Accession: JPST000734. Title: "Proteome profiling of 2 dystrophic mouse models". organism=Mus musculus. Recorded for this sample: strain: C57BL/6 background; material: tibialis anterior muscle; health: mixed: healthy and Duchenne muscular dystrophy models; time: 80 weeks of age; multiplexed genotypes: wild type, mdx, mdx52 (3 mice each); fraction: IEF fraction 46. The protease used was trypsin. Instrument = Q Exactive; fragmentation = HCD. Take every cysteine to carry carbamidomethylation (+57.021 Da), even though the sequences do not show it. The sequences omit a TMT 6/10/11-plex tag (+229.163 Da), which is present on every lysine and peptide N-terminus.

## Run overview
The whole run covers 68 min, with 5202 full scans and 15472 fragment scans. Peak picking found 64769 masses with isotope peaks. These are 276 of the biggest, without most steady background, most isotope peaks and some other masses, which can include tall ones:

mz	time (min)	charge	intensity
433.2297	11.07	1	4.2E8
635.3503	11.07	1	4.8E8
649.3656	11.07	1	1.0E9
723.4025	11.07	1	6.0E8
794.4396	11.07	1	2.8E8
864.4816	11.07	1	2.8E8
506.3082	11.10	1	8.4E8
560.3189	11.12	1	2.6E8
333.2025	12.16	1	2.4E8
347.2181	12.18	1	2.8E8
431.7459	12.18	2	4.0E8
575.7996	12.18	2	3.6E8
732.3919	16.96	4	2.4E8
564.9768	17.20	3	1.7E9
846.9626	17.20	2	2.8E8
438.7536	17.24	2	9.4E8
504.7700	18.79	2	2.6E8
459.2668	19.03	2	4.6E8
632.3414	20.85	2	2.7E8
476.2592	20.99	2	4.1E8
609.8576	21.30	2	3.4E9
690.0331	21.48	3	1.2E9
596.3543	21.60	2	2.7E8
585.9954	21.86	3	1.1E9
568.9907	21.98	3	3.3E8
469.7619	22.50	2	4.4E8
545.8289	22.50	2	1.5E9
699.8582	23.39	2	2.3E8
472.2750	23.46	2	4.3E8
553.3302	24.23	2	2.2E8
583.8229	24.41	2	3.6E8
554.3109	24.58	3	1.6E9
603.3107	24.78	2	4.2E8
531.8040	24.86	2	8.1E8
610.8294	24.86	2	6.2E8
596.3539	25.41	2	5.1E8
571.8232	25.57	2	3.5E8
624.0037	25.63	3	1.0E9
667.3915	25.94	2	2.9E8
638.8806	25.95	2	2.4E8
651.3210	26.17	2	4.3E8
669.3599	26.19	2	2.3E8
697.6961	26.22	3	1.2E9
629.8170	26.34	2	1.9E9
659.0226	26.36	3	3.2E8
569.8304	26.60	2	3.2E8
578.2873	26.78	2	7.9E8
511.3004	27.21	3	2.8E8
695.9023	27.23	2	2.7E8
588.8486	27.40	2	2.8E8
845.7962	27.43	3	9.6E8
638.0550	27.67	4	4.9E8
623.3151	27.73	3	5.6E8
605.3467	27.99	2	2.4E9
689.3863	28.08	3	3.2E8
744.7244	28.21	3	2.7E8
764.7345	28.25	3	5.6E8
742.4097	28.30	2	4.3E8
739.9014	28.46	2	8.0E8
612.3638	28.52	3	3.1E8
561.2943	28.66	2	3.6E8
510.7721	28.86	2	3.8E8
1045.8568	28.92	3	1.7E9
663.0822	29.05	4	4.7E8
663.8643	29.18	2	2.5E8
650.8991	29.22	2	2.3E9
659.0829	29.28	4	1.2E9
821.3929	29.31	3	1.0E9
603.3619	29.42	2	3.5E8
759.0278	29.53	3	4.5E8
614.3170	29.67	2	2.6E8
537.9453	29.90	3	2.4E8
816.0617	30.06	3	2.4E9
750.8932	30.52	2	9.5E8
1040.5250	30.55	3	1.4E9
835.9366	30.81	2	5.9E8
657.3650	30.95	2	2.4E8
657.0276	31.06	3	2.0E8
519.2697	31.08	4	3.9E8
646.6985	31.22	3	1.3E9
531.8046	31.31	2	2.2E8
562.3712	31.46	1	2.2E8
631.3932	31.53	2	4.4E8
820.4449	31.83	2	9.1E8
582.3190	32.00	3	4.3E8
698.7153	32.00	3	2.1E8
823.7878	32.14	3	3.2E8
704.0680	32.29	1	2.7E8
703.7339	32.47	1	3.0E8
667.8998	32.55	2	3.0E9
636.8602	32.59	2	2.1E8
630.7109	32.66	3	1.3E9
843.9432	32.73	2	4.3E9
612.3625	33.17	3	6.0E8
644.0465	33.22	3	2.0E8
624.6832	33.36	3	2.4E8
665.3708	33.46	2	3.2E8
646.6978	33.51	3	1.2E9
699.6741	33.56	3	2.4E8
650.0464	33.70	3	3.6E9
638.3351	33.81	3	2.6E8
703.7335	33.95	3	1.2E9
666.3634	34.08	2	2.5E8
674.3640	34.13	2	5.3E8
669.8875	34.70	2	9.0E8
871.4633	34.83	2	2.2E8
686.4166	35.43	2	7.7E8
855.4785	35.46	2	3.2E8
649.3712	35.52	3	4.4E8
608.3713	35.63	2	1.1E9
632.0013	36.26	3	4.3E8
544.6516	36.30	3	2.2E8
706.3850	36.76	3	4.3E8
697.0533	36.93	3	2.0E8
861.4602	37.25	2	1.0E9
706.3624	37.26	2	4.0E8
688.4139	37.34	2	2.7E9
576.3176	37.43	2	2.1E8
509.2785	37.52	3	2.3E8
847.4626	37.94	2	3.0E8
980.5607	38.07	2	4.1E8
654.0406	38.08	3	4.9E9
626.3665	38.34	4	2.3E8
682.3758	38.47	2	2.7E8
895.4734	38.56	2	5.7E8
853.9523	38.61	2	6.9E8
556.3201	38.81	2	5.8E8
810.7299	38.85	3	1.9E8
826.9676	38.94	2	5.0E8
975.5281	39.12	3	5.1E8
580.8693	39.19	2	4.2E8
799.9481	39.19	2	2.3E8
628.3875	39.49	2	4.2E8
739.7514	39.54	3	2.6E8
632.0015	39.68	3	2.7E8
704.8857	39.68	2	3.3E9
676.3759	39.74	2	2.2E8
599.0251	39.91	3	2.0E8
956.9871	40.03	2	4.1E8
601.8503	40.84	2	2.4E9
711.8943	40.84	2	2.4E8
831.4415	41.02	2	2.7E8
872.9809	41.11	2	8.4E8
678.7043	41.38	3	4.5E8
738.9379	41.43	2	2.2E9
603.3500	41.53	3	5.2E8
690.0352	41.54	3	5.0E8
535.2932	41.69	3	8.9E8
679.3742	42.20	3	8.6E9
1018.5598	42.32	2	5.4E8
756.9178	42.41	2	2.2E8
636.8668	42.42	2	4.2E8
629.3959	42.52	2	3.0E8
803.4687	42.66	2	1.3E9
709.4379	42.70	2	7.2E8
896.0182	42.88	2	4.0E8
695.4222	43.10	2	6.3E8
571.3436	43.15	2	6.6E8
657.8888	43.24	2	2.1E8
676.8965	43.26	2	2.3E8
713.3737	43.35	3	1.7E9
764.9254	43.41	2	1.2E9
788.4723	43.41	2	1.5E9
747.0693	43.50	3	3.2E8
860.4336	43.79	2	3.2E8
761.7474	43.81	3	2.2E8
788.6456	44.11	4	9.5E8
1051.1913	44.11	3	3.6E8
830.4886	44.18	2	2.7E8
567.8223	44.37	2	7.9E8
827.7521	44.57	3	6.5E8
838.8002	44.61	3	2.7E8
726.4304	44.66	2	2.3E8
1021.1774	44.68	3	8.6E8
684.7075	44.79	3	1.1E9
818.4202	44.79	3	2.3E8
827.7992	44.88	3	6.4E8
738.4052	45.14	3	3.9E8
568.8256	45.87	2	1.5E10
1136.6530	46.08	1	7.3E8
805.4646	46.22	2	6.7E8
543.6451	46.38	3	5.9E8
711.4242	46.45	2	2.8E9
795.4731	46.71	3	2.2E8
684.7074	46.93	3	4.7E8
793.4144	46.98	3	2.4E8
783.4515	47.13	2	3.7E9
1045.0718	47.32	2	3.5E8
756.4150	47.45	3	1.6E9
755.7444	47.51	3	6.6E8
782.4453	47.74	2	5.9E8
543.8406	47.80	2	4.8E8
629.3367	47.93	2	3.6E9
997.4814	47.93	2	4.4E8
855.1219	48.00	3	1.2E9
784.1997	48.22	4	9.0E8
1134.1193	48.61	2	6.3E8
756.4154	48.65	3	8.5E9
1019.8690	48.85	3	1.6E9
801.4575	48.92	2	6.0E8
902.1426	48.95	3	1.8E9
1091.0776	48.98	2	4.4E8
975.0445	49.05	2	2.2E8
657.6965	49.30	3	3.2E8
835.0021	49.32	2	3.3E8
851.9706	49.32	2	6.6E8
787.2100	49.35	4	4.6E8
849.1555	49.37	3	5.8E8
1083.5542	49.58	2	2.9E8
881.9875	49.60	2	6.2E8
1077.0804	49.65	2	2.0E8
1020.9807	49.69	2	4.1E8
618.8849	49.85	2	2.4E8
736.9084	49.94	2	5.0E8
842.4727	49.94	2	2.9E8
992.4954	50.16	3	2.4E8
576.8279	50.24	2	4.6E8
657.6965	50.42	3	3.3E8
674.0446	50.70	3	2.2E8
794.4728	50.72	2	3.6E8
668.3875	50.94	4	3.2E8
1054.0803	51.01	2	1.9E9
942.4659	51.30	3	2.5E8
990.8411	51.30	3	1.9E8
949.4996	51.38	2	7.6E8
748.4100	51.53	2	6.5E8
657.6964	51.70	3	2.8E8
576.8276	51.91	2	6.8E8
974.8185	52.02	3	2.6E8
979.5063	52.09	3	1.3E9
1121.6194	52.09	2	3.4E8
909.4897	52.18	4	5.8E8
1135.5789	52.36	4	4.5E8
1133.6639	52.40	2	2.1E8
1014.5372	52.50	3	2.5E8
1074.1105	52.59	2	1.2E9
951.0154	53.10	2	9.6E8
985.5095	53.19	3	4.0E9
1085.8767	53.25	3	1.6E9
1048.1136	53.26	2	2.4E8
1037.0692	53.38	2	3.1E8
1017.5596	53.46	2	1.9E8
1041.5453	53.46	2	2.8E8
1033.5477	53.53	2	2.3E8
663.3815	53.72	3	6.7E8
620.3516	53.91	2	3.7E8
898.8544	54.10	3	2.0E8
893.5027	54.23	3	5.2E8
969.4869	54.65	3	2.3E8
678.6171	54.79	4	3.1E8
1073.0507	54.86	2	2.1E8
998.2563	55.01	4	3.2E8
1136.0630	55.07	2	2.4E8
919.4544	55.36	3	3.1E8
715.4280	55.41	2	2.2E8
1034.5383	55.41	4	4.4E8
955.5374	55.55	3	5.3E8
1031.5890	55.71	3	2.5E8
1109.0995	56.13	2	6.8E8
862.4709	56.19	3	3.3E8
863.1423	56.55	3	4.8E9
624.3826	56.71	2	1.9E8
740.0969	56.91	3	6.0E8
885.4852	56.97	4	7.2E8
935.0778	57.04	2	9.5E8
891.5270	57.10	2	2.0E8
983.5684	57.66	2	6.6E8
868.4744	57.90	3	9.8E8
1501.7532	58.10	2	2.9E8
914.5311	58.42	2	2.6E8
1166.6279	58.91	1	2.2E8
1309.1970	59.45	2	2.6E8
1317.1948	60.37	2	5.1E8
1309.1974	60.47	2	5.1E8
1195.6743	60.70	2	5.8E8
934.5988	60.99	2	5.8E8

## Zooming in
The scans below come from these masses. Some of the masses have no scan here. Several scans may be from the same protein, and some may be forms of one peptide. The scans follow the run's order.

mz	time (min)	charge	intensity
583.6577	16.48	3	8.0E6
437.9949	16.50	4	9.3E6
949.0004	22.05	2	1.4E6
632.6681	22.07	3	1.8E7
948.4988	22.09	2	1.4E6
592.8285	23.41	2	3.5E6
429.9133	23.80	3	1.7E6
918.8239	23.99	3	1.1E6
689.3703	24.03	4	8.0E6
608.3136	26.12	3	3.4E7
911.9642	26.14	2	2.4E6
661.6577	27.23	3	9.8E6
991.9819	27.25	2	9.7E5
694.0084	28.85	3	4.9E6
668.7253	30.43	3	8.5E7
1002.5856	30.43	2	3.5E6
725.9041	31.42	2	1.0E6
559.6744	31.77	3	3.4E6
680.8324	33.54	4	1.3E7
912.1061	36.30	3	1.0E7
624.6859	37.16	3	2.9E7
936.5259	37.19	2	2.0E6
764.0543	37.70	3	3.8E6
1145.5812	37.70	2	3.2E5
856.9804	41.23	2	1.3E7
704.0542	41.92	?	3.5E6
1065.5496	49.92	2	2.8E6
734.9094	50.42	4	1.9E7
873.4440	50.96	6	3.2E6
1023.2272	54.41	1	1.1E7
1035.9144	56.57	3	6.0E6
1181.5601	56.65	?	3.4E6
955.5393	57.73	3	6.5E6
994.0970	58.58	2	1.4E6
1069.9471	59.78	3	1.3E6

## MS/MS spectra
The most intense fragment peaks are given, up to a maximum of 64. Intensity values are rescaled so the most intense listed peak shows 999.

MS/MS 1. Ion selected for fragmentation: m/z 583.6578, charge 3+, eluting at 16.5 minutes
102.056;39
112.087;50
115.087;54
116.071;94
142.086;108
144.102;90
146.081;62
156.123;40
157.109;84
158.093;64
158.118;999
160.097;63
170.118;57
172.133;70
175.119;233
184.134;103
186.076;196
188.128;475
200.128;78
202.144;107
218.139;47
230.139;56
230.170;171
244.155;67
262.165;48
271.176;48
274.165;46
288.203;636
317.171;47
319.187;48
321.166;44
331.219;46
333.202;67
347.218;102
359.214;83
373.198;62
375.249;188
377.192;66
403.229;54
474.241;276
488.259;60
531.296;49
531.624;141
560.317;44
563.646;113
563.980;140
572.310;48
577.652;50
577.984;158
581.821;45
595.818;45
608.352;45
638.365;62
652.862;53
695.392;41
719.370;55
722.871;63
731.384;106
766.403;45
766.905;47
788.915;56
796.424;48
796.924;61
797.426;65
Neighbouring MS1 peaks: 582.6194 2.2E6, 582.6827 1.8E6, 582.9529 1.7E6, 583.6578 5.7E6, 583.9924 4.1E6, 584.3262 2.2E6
Best candidate: EDTEKERDLR [very high]
Matched peaks:
175.12  y1
288.20  y2
403.23  y3
638.37  y8++
359.21  b1
474.24  b2
531.30  b5++
595.82  b6++
731.38  b8++
157.11  y1-H2O
158.09  y1-NH3
271.18  y2-NH3
722.87  b8-NH3++
331.22  a1
577.65  parent-H2O+++
577.98  parent-NH3+++
102.06  imm E
112.09  imm R-NH3
230.17  cleaved tag

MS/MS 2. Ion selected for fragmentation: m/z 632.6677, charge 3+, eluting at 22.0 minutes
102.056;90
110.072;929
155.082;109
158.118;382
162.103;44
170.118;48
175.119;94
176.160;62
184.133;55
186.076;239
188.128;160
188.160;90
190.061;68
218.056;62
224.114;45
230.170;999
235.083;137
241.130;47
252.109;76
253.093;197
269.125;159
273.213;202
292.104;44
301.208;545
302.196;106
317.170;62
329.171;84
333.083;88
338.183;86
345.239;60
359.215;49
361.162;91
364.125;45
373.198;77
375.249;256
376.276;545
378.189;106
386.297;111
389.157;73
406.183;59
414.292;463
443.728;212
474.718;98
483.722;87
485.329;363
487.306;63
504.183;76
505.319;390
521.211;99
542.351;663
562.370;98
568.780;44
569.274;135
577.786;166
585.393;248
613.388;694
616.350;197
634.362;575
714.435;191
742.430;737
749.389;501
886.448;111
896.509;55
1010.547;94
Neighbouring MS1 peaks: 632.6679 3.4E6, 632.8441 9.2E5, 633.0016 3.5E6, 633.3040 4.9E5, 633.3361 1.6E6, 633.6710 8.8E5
Best candidate: ALAGAEPGNHDEEK [very high]
Matched peaks:
376.28  y1
505.32  y2
634.36  y3
749.39  y4
886.45  y5
443.73  y5++
577.79  y8++
301.21  b1
414.29  b2
485.33  b3
542.35  b4
613.39  b5
742.43  b6
896.51  b8
1010.55  b9
487.31  y2-H2O
616.35  y3-H2O
568.78  y8-H2O++
569.27  y8-NH3++
273.21  a1
386.30  a2
585.39  a5
714.44  a6
155.08  internal PG
224.11  internal NH-CO
252.11  internal NH
253.09  internal HD
269.13  internal PGN
406.18  internal PGNH
521.21  internal PGNHD
102.06  imm E
110.07  imm H
230.17  cleaved tag

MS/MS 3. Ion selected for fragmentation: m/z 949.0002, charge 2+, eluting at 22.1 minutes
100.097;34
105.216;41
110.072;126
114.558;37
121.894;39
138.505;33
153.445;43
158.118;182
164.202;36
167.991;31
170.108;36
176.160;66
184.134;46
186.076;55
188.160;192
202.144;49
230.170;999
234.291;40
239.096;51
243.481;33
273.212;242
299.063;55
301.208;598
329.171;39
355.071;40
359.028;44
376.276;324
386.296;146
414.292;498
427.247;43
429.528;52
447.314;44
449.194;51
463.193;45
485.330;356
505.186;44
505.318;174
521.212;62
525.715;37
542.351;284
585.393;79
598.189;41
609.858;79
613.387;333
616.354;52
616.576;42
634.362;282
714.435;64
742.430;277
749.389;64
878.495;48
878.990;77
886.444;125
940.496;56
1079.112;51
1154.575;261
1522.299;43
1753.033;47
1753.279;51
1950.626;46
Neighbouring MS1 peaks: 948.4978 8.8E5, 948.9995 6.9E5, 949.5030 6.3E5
Best candidate: ALAGAEPGNHDEEK with an M+1 precursor [very high]
Matched peaks:
376.28  y1
505.32  y2
634.36  y3
749.39  y4
886.44  y5
1154.58  y8
301.21  b1
414.29  b2
485.33  b3
542.35  b4
613.39  b5
742.43  b6
616.35  y3-H2O
878.50  b8-H2O
273.21  a1
386.30  a2
585.39  a5
714.44  a6
521.21  internal PGNHD
110.07  imm H
230.17  cleaved tag

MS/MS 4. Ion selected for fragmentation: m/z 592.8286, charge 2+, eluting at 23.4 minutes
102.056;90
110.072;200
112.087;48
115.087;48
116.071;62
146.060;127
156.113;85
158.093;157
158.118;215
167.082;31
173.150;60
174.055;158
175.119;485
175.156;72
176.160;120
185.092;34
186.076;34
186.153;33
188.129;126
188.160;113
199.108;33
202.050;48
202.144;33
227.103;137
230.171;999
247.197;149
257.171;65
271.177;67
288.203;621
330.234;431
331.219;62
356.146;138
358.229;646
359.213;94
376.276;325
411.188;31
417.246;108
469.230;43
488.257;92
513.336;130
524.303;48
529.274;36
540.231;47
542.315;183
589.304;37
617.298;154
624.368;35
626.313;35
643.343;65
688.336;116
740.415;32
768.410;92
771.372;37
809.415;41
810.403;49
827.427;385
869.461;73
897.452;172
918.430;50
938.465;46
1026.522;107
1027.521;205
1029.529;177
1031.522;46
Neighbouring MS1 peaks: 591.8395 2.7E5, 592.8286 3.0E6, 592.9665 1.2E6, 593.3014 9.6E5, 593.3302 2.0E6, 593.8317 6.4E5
Best candidate: QPSPEELR [very high]
Matched peaks:
175.12  y1
288.20  y2
417.25  y3
643.34  y5
827.43  y7
358.23  b1
542.32  b3
768.41  b5
897.45  b6
158.09  y1-NH3
271.18  y2-NH3
626.31  y5-NH3
809.42  y7-H2O
810.40  y7-NH3
524.30  b3-H2O
330.23  a1
740.42  a5
869.46  a6
167.08  internal PS-H2O
185.09  internal PS
199.11  internal PE-CO
227.10  internal PE
356.15  internal PEE
411.19  internal PSPE
469.23  internal PEEL
540.23  internal PSPEE
102.06  imm E
112.09  imm R-NH3
230.17  cleaved tag

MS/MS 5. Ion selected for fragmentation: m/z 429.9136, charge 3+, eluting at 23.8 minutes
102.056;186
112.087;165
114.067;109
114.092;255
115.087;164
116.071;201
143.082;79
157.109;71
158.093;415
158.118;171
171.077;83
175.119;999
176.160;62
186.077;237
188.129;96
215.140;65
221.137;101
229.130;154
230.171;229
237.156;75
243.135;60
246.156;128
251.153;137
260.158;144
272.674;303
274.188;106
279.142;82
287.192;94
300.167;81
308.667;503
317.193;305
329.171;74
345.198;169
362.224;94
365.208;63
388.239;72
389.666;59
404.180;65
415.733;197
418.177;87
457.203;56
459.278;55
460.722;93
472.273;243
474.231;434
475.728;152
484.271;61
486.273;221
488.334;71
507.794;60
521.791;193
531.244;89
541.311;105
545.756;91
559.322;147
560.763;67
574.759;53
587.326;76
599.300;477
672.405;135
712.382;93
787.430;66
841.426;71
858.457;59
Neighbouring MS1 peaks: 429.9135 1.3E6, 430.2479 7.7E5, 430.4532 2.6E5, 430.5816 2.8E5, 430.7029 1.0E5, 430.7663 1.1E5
Best candidate: DRDLELAAR [very high]
Matched peaks:
175.12  y1
246.16  y2
317.19  y3
559.32  y5
672.41  y6
787.43  y7
472.27  y8++
345.20  b1
251.15  b2++
308.67  b3++
365.21  b4++
858.46  b5
486.27  b6++
521.79  b7++
157.11  y1-H2O
158.09  y1-NH3
229.13  y2-NH3
300.17  y3-NH3
541.31  y5-H2O
484.27  b2-NH3
599.30  b3-NH3
712.38  b4-NH3
841.43  b5-NH3
115.09  internal AA-CO
143.08  internal AA
215.14  internal LE-CO
243.14  internal LE
102.06  imm E
112.09  imm R-NH3
230.17  cleaved tag

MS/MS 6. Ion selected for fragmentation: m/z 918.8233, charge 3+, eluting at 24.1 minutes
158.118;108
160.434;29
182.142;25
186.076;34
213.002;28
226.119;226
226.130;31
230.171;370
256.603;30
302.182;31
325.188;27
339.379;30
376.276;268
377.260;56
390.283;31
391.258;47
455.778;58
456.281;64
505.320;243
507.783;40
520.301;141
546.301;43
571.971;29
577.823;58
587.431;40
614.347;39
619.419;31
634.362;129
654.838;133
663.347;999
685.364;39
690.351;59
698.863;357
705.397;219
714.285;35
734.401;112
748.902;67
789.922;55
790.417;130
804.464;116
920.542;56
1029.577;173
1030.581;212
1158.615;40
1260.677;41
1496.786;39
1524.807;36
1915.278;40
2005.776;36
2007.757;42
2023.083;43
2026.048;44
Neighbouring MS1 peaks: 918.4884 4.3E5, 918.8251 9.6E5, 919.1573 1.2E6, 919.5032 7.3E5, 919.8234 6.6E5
Best candidate: KGHEENGDAVTEPQVAEEK [very high]
Matched peaks:
376.28  y1
505.32  y2
634.36  y3
705.40  y4
804.46  y5
1029.58  y7
1158.62  y8
587.43  b1
391.26  b3++
455.78  b4++
520.30  b5++
663.35  b8++
698.86  b9++
654.84  b8-NH3++
690.35  b9-NH3++
789.92  b11-H2O++
790.42  b11-NH3++
226.12  internal PQ
325.19  internal PQV
230.17  cleaved tag
456.28  b4++ isotope
1030.58  y7 isotope

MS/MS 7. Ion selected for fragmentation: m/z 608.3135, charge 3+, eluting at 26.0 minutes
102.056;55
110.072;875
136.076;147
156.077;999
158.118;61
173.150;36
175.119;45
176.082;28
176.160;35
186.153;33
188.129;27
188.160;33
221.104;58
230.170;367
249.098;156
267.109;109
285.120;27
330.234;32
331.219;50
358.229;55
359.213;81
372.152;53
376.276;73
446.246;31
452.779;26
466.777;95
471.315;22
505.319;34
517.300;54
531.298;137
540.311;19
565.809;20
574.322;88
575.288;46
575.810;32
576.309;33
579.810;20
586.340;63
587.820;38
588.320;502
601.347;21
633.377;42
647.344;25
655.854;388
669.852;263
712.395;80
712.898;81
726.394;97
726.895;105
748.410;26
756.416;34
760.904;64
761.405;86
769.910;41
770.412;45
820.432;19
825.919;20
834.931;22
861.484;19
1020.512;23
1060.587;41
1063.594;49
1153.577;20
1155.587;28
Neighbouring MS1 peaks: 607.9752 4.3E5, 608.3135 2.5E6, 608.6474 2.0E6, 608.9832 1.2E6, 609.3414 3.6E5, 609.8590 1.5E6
Best candidate: ESEKENYLSEH [very high]
Matched peaks:
156.08  y1
285.12  y2
372.15  y3
359.21  b1
446.25  b2
575.29  b3
466.78  b4++
531.30  b5++
588.32  b6++
669.85  b7++
726.39  b8++
769.91  b9++
267.11  y2-H2O
579.81  b6-NH3++
760.90  b9-H2O++
825.92  b10-NH3++
331.22  a1
102.06  imm E
110.07  imm H
136.08  imm Y
230.17  cleaved tag
726.90  b8++ isotope
761.41  b9-H2O++ isotope
770.41  b9++ isotope

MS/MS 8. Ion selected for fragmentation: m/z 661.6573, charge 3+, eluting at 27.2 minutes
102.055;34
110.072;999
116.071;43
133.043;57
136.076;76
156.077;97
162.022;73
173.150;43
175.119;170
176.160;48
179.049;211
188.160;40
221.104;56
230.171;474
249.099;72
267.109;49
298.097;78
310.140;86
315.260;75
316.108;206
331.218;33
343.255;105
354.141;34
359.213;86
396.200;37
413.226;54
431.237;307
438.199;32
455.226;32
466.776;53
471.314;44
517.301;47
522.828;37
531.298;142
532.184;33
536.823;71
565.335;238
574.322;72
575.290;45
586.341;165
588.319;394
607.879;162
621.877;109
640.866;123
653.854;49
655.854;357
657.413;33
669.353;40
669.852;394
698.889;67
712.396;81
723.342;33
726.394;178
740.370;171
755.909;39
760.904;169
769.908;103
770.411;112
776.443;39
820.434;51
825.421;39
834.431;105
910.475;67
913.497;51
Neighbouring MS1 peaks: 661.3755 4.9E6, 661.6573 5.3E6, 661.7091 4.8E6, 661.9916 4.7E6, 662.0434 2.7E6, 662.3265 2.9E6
Compared with scan 7, the neutral mass is about 160.03 Da heavier. Recurring here: scan 7's b1, b3, b4++, b5++, b6++, b7++, b8++ and b9++. Shifted by that mass: that scan's y1 to 316.11 (y2 here), y3 to 532.18 (y4 here).
Best candidate: ESEKENYLSEHC [very high]
Matched peaks:
179.05  y1
316.11  y2
532.18  y4
359.21  b1
575.29  b3
466.78  b4++
531.30  b5++
588.32  b6++
669.85  b7++
726.39  b8++
769.91  b9++
834.43  b10++
298.10  y2-H2O
760.90  b9-H2O++
825.42  b10-H2O++
331.22  a1
249.10  internal EH-H2O
267.11  internal EH
354.14  internal SEH
102.06  imm E
110.07  imm H
133.04  imm C(cam)
136.08  imm Y
230.17  cleaved tag
770.41  b9++ isotope

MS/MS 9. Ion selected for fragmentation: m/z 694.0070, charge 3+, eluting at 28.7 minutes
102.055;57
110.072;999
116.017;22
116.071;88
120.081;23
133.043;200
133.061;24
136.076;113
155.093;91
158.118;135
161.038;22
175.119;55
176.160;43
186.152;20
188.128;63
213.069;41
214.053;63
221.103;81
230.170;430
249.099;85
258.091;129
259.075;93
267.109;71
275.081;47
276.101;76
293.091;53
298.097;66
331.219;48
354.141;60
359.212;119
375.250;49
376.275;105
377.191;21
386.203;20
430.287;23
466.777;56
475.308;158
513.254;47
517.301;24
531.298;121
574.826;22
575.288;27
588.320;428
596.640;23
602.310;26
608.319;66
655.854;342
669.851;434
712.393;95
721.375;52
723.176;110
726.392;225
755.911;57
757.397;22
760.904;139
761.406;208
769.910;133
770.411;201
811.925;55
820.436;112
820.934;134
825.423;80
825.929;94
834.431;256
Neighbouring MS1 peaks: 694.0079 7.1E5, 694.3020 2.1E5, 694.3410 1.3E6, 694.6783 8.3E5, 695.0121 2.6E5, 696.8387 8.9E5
Relative to scan 8, the neutral mass is about 97.05 Da heavier. Recurring here: that scan's b3, b4++, b5++, b6++, b7++, b8++, b9++ and b10++. Moved by the same mass: scan 8's y1 to 276.10 (y2 here).
Best candidate: ESEKENYLSEHCP [very high]
Matched peaks:
116.07  y1
276.10  y2
359.21  b1
575.29  b3
466.78  b4++
531.30  b5++
588.32  b6++
669.85  b7++
726.39  b8++
769.91  b9++
834.43  b10++
258.09  y2-H2O
760.90  b9-H2O++
825.42  b10-H2O++
331.22  a1
249.10  internal EH-H2O
267.11  internal EH
298.10  internal HC
354.14  internal SEH
102.06  imm E
110.07  imm H
133.04  imm C(cam)
136.08  imm Y
230.17  cleaved tag
761.41  b9-H2O++ isotope
770.41  b9++ isotope
825.93  b10-H2O++ isotope

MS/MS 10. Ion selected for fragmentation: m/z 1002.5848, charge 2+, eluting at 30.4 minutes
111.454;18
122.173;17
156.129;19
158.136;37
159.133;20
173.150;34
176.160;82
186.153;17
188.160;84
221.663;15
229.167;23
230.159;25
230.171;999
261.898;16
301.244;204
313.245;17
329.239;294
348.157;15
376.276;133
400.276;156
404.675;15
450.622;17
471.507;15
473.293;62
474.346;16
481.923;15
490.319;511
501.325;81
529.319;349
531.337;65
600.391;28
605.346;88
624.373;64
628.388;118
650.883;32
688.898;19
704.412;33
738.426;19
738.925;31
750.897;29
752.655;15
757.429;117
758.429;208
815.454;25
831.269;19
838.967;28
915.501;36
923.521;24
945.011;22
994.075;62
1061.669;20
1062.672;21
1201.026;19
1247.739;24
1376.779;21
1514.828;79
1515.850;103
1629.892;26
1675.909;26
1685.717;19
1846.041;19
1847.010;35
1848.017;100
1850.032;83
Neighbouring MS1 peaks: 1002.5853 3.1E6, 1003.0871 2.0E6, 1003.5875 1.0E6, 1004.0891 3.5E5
Best candidate: VAEVEGEKVDNK [very high]
Matched peaks:
376.28  y1
490.32  y2
605.35  y3
704.41  y4
1061.67  y5
1247.74  y7
624.37  y7++
1376.78  y8
688.90  y8++
738.43  y9++
329.24  b1
400.28  b2
529.32  b3
628.39  b4
757.43  b5
650.88  b8++
473.29  y2-NH3
301.24  a1
501.33  a3
600.39  a4
994.08  parent-NH3++
230.17  cleaved tag
738.93  y9++ isotope
1062.67  y5 isotope

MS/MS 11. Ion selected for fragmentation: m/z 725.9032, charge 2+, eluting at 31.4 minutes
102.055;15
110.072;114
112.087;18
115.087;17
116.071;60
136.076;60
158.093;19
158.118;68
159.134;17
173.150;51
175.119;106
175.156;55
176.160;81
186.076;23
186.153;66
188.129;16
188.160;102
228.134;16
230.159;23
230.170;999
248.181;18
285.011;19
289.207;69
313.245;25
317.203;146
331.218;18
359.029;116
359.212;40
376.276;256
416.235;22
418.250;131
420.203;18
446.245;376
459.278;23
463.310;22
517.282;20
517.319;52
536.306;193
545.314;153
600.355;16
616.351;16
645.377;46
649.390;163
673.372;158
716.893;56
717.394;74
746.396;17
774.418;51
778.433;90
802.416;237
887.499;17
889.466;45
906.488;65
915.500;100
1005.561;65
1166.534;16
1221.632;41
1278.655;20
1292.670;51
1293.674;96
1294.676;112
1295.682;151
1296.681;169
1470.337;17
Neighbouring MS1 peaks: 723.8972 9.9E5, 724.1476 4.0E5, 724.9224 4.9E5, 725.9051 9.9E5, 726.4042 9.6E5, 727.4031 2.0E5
Best candidate: SEVQELCK [very high]
Matched peaks:
376.28  y1
536.31  y2
649.39  y3
778.43  y4
906.49  y5
1005.56  y6
317.20  b1
446.25  b2
545.31  b3
673.37  b4
802.42  b5
915.50  b6
889.47  y5-NH3
289.21  a1
418.25  a2
517.32  a3
645.38  a4
774.42  a5
887.50  a6
716.89  parent-H2O++
717.39  parent-NH3++
228.13  internal VQ
102.06  imm E
230.17  cleaved tag

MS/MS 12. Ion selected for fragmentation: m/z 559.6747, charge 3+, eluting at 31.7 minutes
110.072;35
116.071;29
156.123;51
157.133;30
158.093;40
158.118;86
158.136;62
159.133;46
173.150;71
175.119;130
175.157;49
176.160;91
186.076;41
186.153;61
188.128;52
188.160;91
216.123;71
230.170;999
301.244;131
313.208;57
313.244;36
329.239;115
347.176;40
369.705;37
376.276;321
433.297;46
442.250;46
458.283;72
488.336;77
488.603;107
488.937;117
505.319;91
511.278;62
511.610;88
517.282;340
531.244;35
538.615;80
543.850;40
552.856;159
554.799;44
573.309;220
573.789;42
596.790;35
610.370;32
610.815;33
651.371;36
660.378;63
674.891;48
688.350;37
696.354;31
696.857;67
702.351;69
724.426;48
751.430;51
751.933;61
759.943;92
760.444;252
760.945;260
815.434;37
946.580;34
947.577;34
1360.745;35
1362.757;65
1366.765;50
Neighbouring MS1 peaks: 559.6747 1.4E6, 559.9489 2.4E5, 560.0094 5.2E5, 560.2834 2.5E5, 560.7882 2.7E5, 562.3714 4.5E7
Best candidate: VEDELKEK [very high]
Matched peaks:
376.28  y1
505.32  y2
488.34  y4++
552.86  y5++
610.37  y6++
674.89  y7++
329.24  b1
458.28  b2
573.31  b3
702.35  b4
815.43  b5
651.37  b7++
543.85  y5-H2O++
301.24  a1
230.17  cleaved tag

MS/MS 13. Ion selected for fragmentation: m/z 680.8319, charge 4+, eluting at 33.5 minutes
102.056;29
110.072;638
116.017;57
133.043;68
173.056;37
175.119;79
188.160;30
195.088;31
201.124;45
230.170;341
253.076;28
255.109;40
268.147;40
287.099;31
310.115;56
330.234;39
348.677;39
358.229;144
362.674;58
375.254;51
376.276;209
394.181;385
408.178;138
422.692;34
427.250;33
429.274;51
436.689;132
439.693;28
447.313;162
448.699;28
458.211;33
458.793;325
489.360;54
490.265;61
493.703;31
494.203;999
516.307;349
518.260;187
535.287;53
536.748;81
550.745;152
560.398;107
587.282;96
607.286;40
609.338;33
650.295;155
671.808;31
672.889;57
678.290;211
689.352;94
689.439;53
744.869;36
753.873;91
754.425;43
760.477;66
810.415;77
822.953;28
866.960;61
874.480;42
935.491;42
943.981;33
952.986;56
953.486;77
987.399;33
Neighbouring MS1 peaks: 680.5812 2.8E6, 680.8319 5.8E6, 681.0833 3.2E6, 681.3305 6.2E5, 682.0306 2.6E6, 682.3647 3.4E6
Best candidate: ECCHGDLLECADDRAELAK [high]
Matched peaks:
376.28  y1
447.31  y2
560.40  y3
689.44  y4
760.48  y5
458.79  y6++
516.31  y7++
609.34  y9++
689.35  y10++
753.87  y11++
810.42  y12++
866.96  y13++
952.99  y15++
744.87  y11-H2O++
943.98  y15-H2O++
310.12  internal HGD
102.06  imm E
110.07  imm H
133.04  imm C(cam)
230.17  cleaved tag
953.49  y15++ isotope

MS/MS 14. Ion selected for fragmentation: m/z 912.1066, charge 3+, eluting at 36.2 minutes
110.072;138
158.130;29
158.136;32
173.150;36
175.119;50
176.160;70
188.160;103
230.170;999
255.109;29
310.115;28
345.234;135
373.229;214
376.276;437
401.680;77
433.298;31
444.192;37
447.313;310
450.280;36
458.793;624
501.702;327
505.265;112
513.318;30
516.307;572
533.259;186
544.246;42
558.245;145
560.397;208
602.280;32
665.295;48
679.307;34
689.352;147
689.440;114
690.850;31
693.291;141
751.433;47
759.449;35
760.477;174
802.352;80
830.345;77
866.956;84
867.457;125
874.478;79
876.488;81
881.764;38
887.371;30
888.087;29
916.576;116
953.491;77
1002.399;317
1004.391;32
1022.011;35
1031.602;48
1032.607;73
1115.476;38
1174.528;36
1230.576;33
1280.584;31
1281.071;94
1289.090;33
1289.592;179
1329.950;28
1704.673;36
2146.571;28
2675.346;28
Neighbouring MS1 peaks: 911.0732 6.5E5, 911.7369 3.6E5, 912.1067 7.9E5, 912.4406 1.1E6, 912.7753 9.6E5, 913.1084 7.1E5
Compared with scan 13, the neutral mass is about 14.00 Da heavier. Recurring here: scan 13's y2, y3, y4, y5, y6++, y7++, y10++ and y13++.
Best candidate: E(me)CCHGDLLECADDRAELAK [high]
Matched peaks:
376.28  y1
447.31  y2
560.40  y3
689.44  y4
760.48  y5
916.58  y6
458.79  y6++
1031.60  y7
516.31  y7++
689.35  y10++
866.96  y13++
373.23  b1
533.26  b2
693.29  b3
830.35  b4
887.37  b5
444.19  b5++
1002.40  b6
501.70  b6++
1115.48  b7
558.25  b7++
679.31  b9++
450.28  y6-NH3++
345.23  a1
505.27  a2
665.30  a3
802.35  a4
310.12  internal HGD
110.07  imm H
230.17  cleaved tag
867.46  y13++ isotope

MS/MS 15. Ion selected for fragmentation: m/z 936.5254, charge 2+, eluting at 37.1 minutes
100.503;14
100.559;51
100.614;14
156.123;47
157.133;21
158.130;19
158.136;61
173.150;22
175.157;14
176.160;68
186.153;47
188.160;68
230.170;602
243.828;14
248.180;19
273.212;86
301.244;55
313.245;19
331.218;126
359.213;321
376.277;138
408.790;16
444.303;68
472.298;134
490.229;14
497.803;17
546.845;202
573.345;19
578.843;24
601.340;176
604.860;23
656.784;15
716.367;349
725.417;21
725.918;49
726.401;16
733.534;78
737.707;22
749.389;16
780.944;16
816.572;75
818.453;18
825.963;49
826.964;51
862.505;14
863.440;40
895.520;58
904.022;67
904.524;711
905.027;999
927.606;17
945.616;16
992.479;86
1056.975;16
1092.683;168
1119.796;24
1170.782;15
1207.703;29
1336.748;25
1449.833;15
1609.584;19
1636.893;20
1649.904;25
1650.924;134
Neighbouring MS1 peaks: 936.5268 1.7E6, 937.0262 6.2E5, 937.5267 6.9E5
Best candidate: ELEDFEM(ox)KK [very high]
Matched peaks:
376.28  y1
733.53  y2
578.84  y5++
359.21  b1
472.30  b2
601.34  b3
716.37  b4
863.44  b5
992.48  b6
816.57  y3-CH4SO
945.62  y4-CH4SO
1092.68  y5-CH4SO
546.85  y5-CH4SO++
1207.70  y6-CH4SO
1336.75  y7-CH4SO
1449.83  y8-CH4SO
331.22  a1
444.30  a2
573.35  a3
904.52  parent-CH4SO++
230.17  cleaved tag
905.03  parent-CH4SO++ isotope

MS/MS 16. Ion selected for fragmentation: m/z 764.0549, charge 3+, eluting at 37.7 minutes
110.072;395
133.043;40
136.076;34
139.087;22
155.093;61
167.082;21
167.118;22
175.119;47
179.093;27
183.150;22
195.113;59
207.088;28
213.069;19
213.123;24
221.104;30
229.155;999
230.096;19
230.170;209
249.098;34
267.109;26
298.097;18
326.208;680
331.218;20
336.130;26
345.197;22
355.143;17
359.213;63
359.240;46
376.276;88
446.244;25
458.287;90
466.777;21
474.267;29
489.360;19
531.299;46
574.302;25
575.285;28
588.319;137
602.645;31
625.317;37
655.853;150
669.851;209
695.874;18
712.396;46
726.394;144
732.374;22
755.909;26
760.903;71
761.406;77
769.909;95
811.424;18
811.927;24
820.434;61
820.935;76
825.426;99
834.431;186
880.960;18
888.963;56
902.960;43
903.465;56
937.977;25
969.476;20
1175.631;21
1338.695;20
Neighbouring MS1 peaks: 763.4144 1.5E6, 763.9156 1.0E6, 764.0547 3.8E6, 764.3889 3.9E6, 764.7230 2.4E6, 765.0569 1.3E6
Compared with scan 9, this peptide measures about 210.14 Da heavier. The peaks in common include scan 9's b3, b4++, b5++, b6++, b7++, b8++, b9++ and b10++. Shifted by that mass: scan 9's y1 to 326.21 (y3 here).
Best candidate: ESEKENYLSEHCPPL [very high]
Matched peaks:
229.16  y2
326.21  y3
359.21  b1
446.24  b2
575.29  b3
466.78  b4++
531.30  b5++
1175.63  b6
588.32  b6++
1338.70  b7
669.85  b7++
726.39  b8++
769.91  b9++
834.43  b10++
902.96  b11++
760.90  b9-H2O++
825.43  b10-H2O++
331.22  a1
167.12  internal PP-CO
195.11  internal PP
249.10  internal EH-H2O
267.11  internal EH
298.10  internal HC
355.14  internal CPP
110.07  imm H
133.04  imm C(cam)
136.08  imm Y
230.17  cleaved tag
761.41  b9-H2O++ isotope
903.47  b11++ isotope

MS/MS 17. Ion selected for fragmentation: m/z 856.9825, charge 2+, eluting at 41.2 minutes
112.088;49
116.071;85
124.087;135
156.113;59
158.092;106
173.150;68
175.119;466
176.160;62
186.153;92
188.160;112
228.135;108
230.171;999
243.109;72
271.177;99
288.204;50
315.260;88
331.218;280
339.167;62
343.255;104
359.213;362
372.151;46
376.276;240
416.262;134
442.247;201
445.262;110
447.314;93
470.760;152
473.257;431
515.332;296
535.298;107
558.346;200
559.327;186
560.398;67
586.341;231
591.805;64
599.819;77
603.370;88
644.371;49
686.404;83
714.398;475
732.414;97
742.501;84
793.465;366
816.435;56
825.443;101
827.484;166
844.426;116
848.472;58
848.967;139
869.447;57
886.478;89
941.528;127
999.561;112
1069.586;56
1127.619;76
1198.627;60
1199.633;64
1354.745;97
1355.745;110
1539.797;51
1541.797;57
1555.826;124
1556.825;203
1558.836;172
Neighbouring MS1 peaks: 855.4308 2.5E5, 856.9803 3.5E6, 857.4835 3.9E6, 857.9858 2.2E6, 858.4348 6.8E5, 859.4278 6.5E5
Best candidate: ENLQLNQEVGAIR [very high]
Matched peaks:
175.12  y1
288.20  y2
416.26  y4
515.33  y5
644.37  y6
886.48  y8
999.56  y9
1127.62  y10
1354.75  y12
359.21  b1
473.26  b2
586.34  b3
714.40  b4
827.48  b5
941.53  b6
1069.59  b7
1198.63  b8
158.09  y1-NH3
271.18  y2-NH3
869.45  y8-NH3
331.22  a1
445.26  a2
558.35  a3
686.40  a4
848.47  parent-NH3++
228.14  internal NL
243.11  internal NQ
372.15  internal NQE
112.09  imm R-NH3
230.17  cleaved tag
1199.63  b8 isotope
1355.75  y12 isotope

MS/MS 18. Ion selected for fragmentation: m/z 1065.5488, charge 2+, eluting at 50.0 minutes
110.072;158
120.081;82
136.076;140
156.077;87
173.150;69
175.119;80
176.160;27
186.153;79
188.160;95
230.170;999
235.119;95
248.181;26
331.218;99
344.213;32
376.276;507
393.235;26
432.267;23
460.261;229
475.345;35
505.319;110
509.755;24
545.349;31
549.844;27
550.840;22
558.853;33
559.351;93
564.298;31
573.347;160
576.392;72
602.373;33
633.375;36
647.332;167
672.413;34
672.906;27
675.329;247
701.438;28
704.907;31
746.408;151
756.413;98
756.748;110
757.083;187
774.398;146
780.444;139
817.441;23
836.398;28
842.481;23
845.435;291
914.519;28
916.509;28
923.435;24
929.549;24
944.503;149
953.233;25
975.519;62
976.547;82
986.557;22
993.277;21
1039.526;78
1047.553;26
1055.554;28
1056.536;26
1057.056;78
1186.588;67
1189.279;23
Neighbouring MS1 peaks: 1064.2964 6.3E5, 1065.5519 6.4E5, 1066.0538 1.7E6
Best candidate: YD(-h2o)GQVAVFGSDFQEK [high]
Matched peaks:
376.28  y1
505.32  y2
633.38  y3
780.44  y4
1039.53  y7
1186.59  y8
393.24  b1
675.33  b4
774.40  b5
845.44  b6
944.50  b7
647.33  a4
746.41  a5
817.44  a6
916.51  a7
1056.54  parent-H2O++
120.08  imm F
136.08  imm Y
230.17  cleaved tag

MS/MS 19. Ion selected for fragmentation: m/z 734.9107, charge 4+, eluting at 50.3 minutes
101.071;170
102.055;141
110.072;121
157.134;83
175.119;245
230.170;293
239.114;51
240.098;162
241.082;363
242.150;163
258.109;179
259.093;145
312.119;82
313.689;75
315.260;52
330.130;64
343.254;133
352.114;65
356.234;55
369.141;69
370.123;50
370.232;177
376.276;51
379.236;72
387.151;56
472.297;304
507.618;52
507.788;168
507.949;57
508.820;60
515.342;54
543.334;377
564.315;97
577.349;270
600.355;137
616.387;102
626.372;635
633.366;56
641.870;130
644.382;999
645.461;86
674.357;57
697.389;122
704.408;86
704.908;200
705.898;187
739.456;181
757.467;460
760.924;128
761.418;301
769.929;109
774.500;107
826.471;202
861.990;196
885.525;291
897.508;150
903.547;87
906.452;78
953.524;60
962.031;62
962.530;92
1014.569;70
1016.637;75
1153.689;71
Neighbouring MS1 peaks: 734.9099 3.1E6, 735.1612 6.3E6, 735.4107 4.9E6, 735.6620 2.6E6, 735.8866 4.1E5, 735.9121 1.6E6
Best candidate: LEATLQEEAAIQQEHLEELKR [very high]
Matched peaks:
175.12  y1
645.46  y3
774.50  y4
903.55  y5
1016.64  y6
508.82  y6++
1153.69  y7
577.35  y7++
641.87  y8++
705.90  y9++
769.93  y10++
826.47  y11++
861.99  y12++
897.51  y13++
962.03  y14++
343.25  b1
472.30  b2
543.33  b3
644.38  b4
757.47  b5
885.53  b6
1014.57  b7
697.39  y9-NH3++
760.92  y10-H2O++
761.42  y10-NH3++
953.52  y14-NH3++
626.37  b4-H2O
739.46  b5-H2O
315.26  a1
515.34  a3
616.39  a4
240.10  internal QE-H2O
241.08  internal EE-H2O
242.15  internal LQ
258.11  internal QE
259.09  internal EE
312.12  internal EEA-H2O
330.13  internal EEA
369.14  internal QEE-H2O
387.15  internal QEE
101.07  imm Q
102.06  imm E
110.07  imm H
230.17  cleaved tag
962.53  y14++ isotope

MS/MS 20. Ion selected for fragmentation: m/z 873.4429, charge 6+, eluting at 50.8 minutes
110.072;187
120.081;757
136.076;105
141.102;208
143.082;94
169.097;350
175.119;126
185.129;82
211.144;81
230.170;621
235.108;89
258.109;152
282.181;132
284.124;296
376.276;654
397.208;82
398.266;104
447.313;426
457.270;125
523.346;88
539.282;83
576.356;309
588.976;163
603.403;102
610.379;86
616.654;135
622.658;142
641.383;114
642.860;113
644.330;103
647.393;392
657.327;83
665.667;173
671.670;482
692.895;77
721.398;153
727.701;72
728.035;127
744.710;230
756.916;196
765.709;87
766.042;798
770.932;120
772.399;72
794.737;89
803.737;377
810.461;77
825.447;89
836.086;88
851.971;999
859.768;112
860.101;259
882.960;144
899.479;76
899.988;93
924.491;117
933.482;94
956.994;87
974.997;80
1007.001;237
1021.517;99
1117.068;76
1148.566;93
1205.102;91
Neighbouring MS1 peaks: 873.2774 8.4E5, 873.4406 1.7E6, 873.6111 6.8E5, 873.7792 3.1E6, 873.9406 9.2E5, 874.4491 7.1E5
Best candidate: KAHCLSEVEHDTM(ox)PADLPAIAADFVEDQEVCKNYAEAK with an M+1 precursor [high]; alternatively KAHCLSEVEHDTM(ox)PADLPAIAADFVEDQ(deam)EVCKNYAEAK [very low]
Either deamidation, or the instrument picked a heavier isotope.
Matched peaks (top candidate):
376.28  y1
447.31  y2
576.36  y3
647.39  y4
810.46  y5
641.38  y7++
721.40  y8++
770.93  y9++
899.48  y11++
956.99  y12++
1021.52  y13++
398.27  b3++
642.86  b7++
756.92  b9++
825.45  b10++
882.96  b11++
588.98  b11+++
933.48  b12++
622.66  b12+++
1007.00  b13++
671.67  b13+++
727.70  b15+++
1148.57  b16++
766.04  b16+++
1205.10  b17++
803.74  b17+++
836.09  b18+++
859.77  b19+++
141.10  internal PA-CO
143.08  internal AA
169.10  internal PA
185.13  internal AI
211.14  internal LP
235.11  internal YA
258.11  internal QE
282.18  internal LPA
284.12  internal PAD
397.21  internal PADL
539.28  internal PAIAAD
110.07  imm H
120.08  imm F
136.08  imm Y
230.17  cleaved tag
728.04  b15+++ isotope
860.10  b19+++ isotope
899.99  y11++ isotope

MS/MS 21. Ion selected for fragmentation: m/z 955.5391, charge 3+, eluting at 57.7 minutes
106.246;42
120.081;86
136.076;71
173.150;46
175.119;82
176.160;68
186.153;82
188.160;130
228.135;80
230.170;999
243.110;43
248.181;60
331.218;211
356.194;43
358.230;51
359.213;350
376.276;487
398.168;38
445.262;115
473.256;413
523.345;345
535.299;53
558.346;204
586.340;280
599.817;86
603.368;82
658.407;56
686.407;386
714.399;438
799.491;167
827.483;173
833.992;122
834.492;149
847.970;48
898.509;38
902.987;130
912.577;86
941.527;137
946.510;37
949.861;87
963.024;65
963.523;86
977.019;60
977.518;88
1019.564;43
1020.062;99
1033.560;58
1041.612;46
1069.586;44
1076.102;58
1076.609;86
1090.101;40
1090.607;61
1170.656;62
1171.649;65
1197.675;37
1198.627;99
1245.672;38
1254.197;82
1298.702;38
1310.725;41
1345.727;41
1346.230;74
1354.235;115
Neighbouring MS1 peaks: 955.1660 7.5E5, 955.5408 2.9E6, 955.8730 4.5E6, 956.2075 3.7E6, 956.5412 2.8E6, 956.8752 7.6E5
Relative to scan 17, the neutral mass is about 1151.65 Da heavier. The peaks in common include that scan's b1, b2, b3, b4, b5, b6, b7 and b8.
Best candidate: ENLQLNQEVGAIREELLYFK [very high]
Matched peaks:
376.28  y1
523.35  y2
686.41  y3
799.49  y4
912.58  y5
1041.61  y6
1170.66  y7
833.99  y12++
898.51  y13++
1019.56  y15++
1076.10  y16++
359.21  b1
473.26  b2
586.34  b3
714.40  b4
827.48  b5
941.53  b6
1069.59  b7
1198.63  b8
847.97  b13++
977.02  b15++
1033.56  b16++
1090.10  b17++
331.22  a1
445.26  a2
558.35  a3
949.86  parent-NH3+++
228.14  internal NL
243.11  internal NQ
356.19  internal NLQ
120.08  imm F
136.08  imm Y
230.17  cleaved tag
834.49  y12++ isotope
977.52  b15++ isotope
1020.06  y15++ isotope
1076.61  y16++ isotope
1090.61  b17++ isotope

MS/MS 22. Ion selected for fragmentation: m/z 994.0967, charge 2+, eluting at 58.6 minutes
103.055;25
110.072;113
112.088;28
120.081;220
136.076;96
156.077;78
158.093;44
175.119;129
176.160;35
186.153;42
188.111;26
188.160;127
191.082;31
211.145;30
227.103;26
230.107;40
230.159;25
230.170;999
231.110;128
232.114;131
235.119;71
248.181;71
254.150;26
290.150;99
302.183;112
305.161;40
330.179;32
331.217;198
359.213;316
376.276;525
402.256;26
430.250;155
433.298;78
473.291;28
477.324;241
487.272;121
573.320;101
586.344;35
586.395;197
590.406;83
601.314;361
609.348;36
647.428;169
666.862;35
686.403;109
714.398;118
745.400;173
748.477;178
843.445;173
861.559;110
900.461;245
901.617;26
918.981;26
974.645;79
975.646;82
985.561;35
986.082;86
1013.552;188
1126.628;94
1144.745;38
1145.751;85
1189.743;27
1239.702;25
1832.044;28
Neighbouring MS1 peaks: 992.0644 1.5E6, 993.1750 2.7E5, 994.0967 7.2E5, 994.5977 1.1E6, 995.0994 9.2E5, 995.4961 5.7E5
Best candidate: EAGNLEGILLTGLTK [very high]
Matched peaks:
376.28  y1
477.32  y2
590.41  y3
647.43  y4
748.48  y5
861.56  y6
974.65  y7
1144.75  y9
359.21  b1
430.25  b2
487.27  b3
601.31  b4
714.40  b5
843.45  b6
900.46  b7
1013.55  b8
1126.63  b9
331.22  a1
402.26  a2
573.32  a4
686.40  a5
230.17  cleaved tag
975.65  y7 isotope

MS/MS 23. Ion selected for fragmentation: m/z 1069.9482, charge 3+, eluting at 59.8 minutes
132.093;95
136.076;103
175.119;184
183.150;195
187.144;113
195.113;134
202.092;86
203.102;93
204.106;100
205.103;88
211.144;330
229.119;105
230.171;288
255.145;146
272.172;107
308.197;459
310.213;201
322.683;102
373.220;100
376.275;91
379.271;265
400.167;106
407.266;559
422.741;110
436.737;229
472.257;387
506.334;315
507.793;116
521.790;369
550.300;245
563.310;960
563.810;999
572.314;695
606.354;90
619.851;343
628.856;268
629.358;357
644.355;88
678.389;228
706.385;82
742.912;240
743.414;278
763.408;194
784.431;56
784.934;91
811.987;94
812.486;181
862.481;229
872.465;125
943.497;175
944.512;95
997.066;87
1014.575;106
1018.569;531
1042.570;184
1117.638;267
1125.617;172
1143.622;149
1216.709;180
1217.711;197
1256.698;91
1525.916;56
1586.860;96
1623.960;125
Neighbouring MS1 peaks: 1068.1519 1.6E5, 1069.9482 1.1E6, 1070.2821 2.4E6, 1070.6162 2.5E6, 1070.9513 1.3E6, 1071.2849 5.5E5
Best candidate: REEVEAVTIVETPPLVVVGVVGYVATPR [very high]
Matched peaks:
175.12  y1
272.17  y2
373.22  y3
706.39  y6
763.41  y7
862.48  y8
1018.57  y10
1117.64  y11
1216.71  y12
1525.92  y15
811.99  y16++
644.36  b3
322.68  b3++
872.47  b5
436.74  b5++
943.50  b6
472.26  b6++
1042.57  b7
521.79  b7++
1143.62  b8
572.31  b8++
1256.70  b9
628.86  b9++
678.39  b10++
742.91  b11++
255.15  y2-NH3
422.74  y8-H2O++
944.51  y9-NH3
1125.62  b8-H2O
563.31  b8-H2O++
619.85  b9-H2O++
784.43  b12-H2O++
1014.58  a7
183.15  internal PL-CO
195.11  internal PP
211.14  internal PL
229.12  internal EV
308.20  internal PPL
310.21  internal PLV
407.27  internal PPLV
506.33  internal PPLVV
136.08  imm Y
230.17  cleaved tag
563.81  b8-H2O++ isotope
629.36  b9++ isotope
743.41  b11++ isotope
784.93  b12-H2O++ isotope
812.49  y16++ isotope
1217.71  y12 isotope

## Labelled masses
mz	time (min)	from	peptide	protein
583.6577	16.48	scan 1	EDTEKERDLR	Tnni2
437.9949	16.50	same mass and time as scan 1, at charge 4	EDTEKERDLR	Tnni2
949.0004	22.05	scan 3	ALAGAEPGNHDEEK with an M+1 precursor	Tacc2
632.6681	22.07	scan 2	ALAGAEPGNHDEEK	Tacc2
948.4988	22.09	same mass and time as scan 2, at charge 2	ALAGAEPGNHDEEK	Tacc2
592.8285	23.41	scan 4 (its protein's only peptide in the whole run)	QPSPEELR	Prrc2c (rests on one peptide)
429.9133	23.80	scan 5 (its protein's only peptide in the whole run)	DRDLELAAR	Trak2 (rests on one peptide)
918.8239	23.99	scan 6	KGHEENGDAVTEPQVAEEK	Abcf2
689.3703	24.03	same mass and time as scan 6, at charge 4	KGHEENGDAVTEPQVAEEK	Abcf2
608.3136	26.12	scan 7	ESEKENYLSEH	Tnni2
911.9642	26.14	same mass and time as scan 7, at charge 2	ESEKENYLSEH	Tnni2
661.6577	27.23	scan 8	ESEKENYLSEHC	Tnni2
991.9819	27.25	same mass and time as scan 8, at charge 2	ESEKENYLSEHC	Tnni2
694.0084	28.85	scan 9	ESEKENYLSEHCP	Tnni2
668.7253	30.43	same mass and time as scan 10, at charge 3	VAEVEGEKVDNK	Letm1
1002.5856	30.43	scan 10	VAEVEGEKVDNK	Letm1
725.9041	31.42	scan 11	SEVQELCK	Tnni2
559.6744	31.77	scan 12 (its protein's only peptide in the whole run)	VEDELKEK	Smc1a (rests on one peptide)
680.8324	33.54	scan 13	ECCHGDLLECADDRAELAK	Alb
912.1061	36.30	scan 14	E(me)CCHGDLLECADDRAELAK	Alb
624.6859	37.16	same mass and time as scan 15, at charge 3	ELEDFEM(ox)KK	Abcf2
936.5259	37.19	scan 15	ELEDFEM(ox)KK	Abcf2
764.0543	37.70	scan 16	ESEKENYLSEHCPPL	Tnni2
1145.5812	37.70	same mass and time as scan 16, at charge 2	ESEKENYLSEHCPPL	Tnni2
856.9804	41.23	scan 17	ENLQLNQEVGAIR	Pter
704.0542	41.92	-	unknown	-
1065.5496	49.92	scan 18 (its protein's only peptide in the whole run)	YD(-h2o)GQVAVFGSDFQEK	Uba1 (rests on one peptide)
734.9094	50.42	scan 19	LEATLQEEAAIQQEHLEELKR	Letm1
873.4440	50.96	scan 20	KAHCLSEVEHDTM(ox)PADLPAIAADFVEDQEVCKNYAEAK with an M+1 precursor	Alb
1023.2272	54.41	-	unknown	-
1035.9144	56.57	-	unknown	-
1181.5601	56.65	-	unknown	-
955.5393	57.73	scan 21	ENLQLNQEVGAIREELLYFK	Pter
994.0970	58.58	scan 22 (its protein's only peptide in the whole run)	EAGNLEGILLTGLTK	Mios (rests on one peptide)
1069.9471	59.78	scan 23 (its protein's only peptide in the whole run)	REEVEAVTIVETPPLVVVGVVGYVATPR	Rpl3l (rests on one peptide)

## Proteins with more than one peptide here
- Scans 1, 7, 8, 9, 11 and 16: 6 peptides of Troponin I, fast skeletal muscle (Tnni2, P13412). These scans cover residues 38-52, 59-66 and 147-156 of its 182 residues.
- Scans 6 and 15: 2 peptides of ATP-binding cassette sub-family F member 2 (Abcf2, Q99LE6). These scans cover residues 25-43 and 64-72 of its 628 residues.
- Scans 10 and 19: 2 peptides of Mitochondrial proton/calcium exchanger protein (Letm1, Q9Z2I0). These scans cover residues 451-462 and 465-485 of its 738 residues.
- Scans 13, 14 and 20: 2 peptides of Albumin (Alb, P07724). These scans cover residues 268-286 and 310-347 of its 608 residues.
- Scans 17 and 21: 2 peptides of N-acetyltaurine hydrolase (Pter, Q60866). These scans cover residues 69-88 of its 349 residues.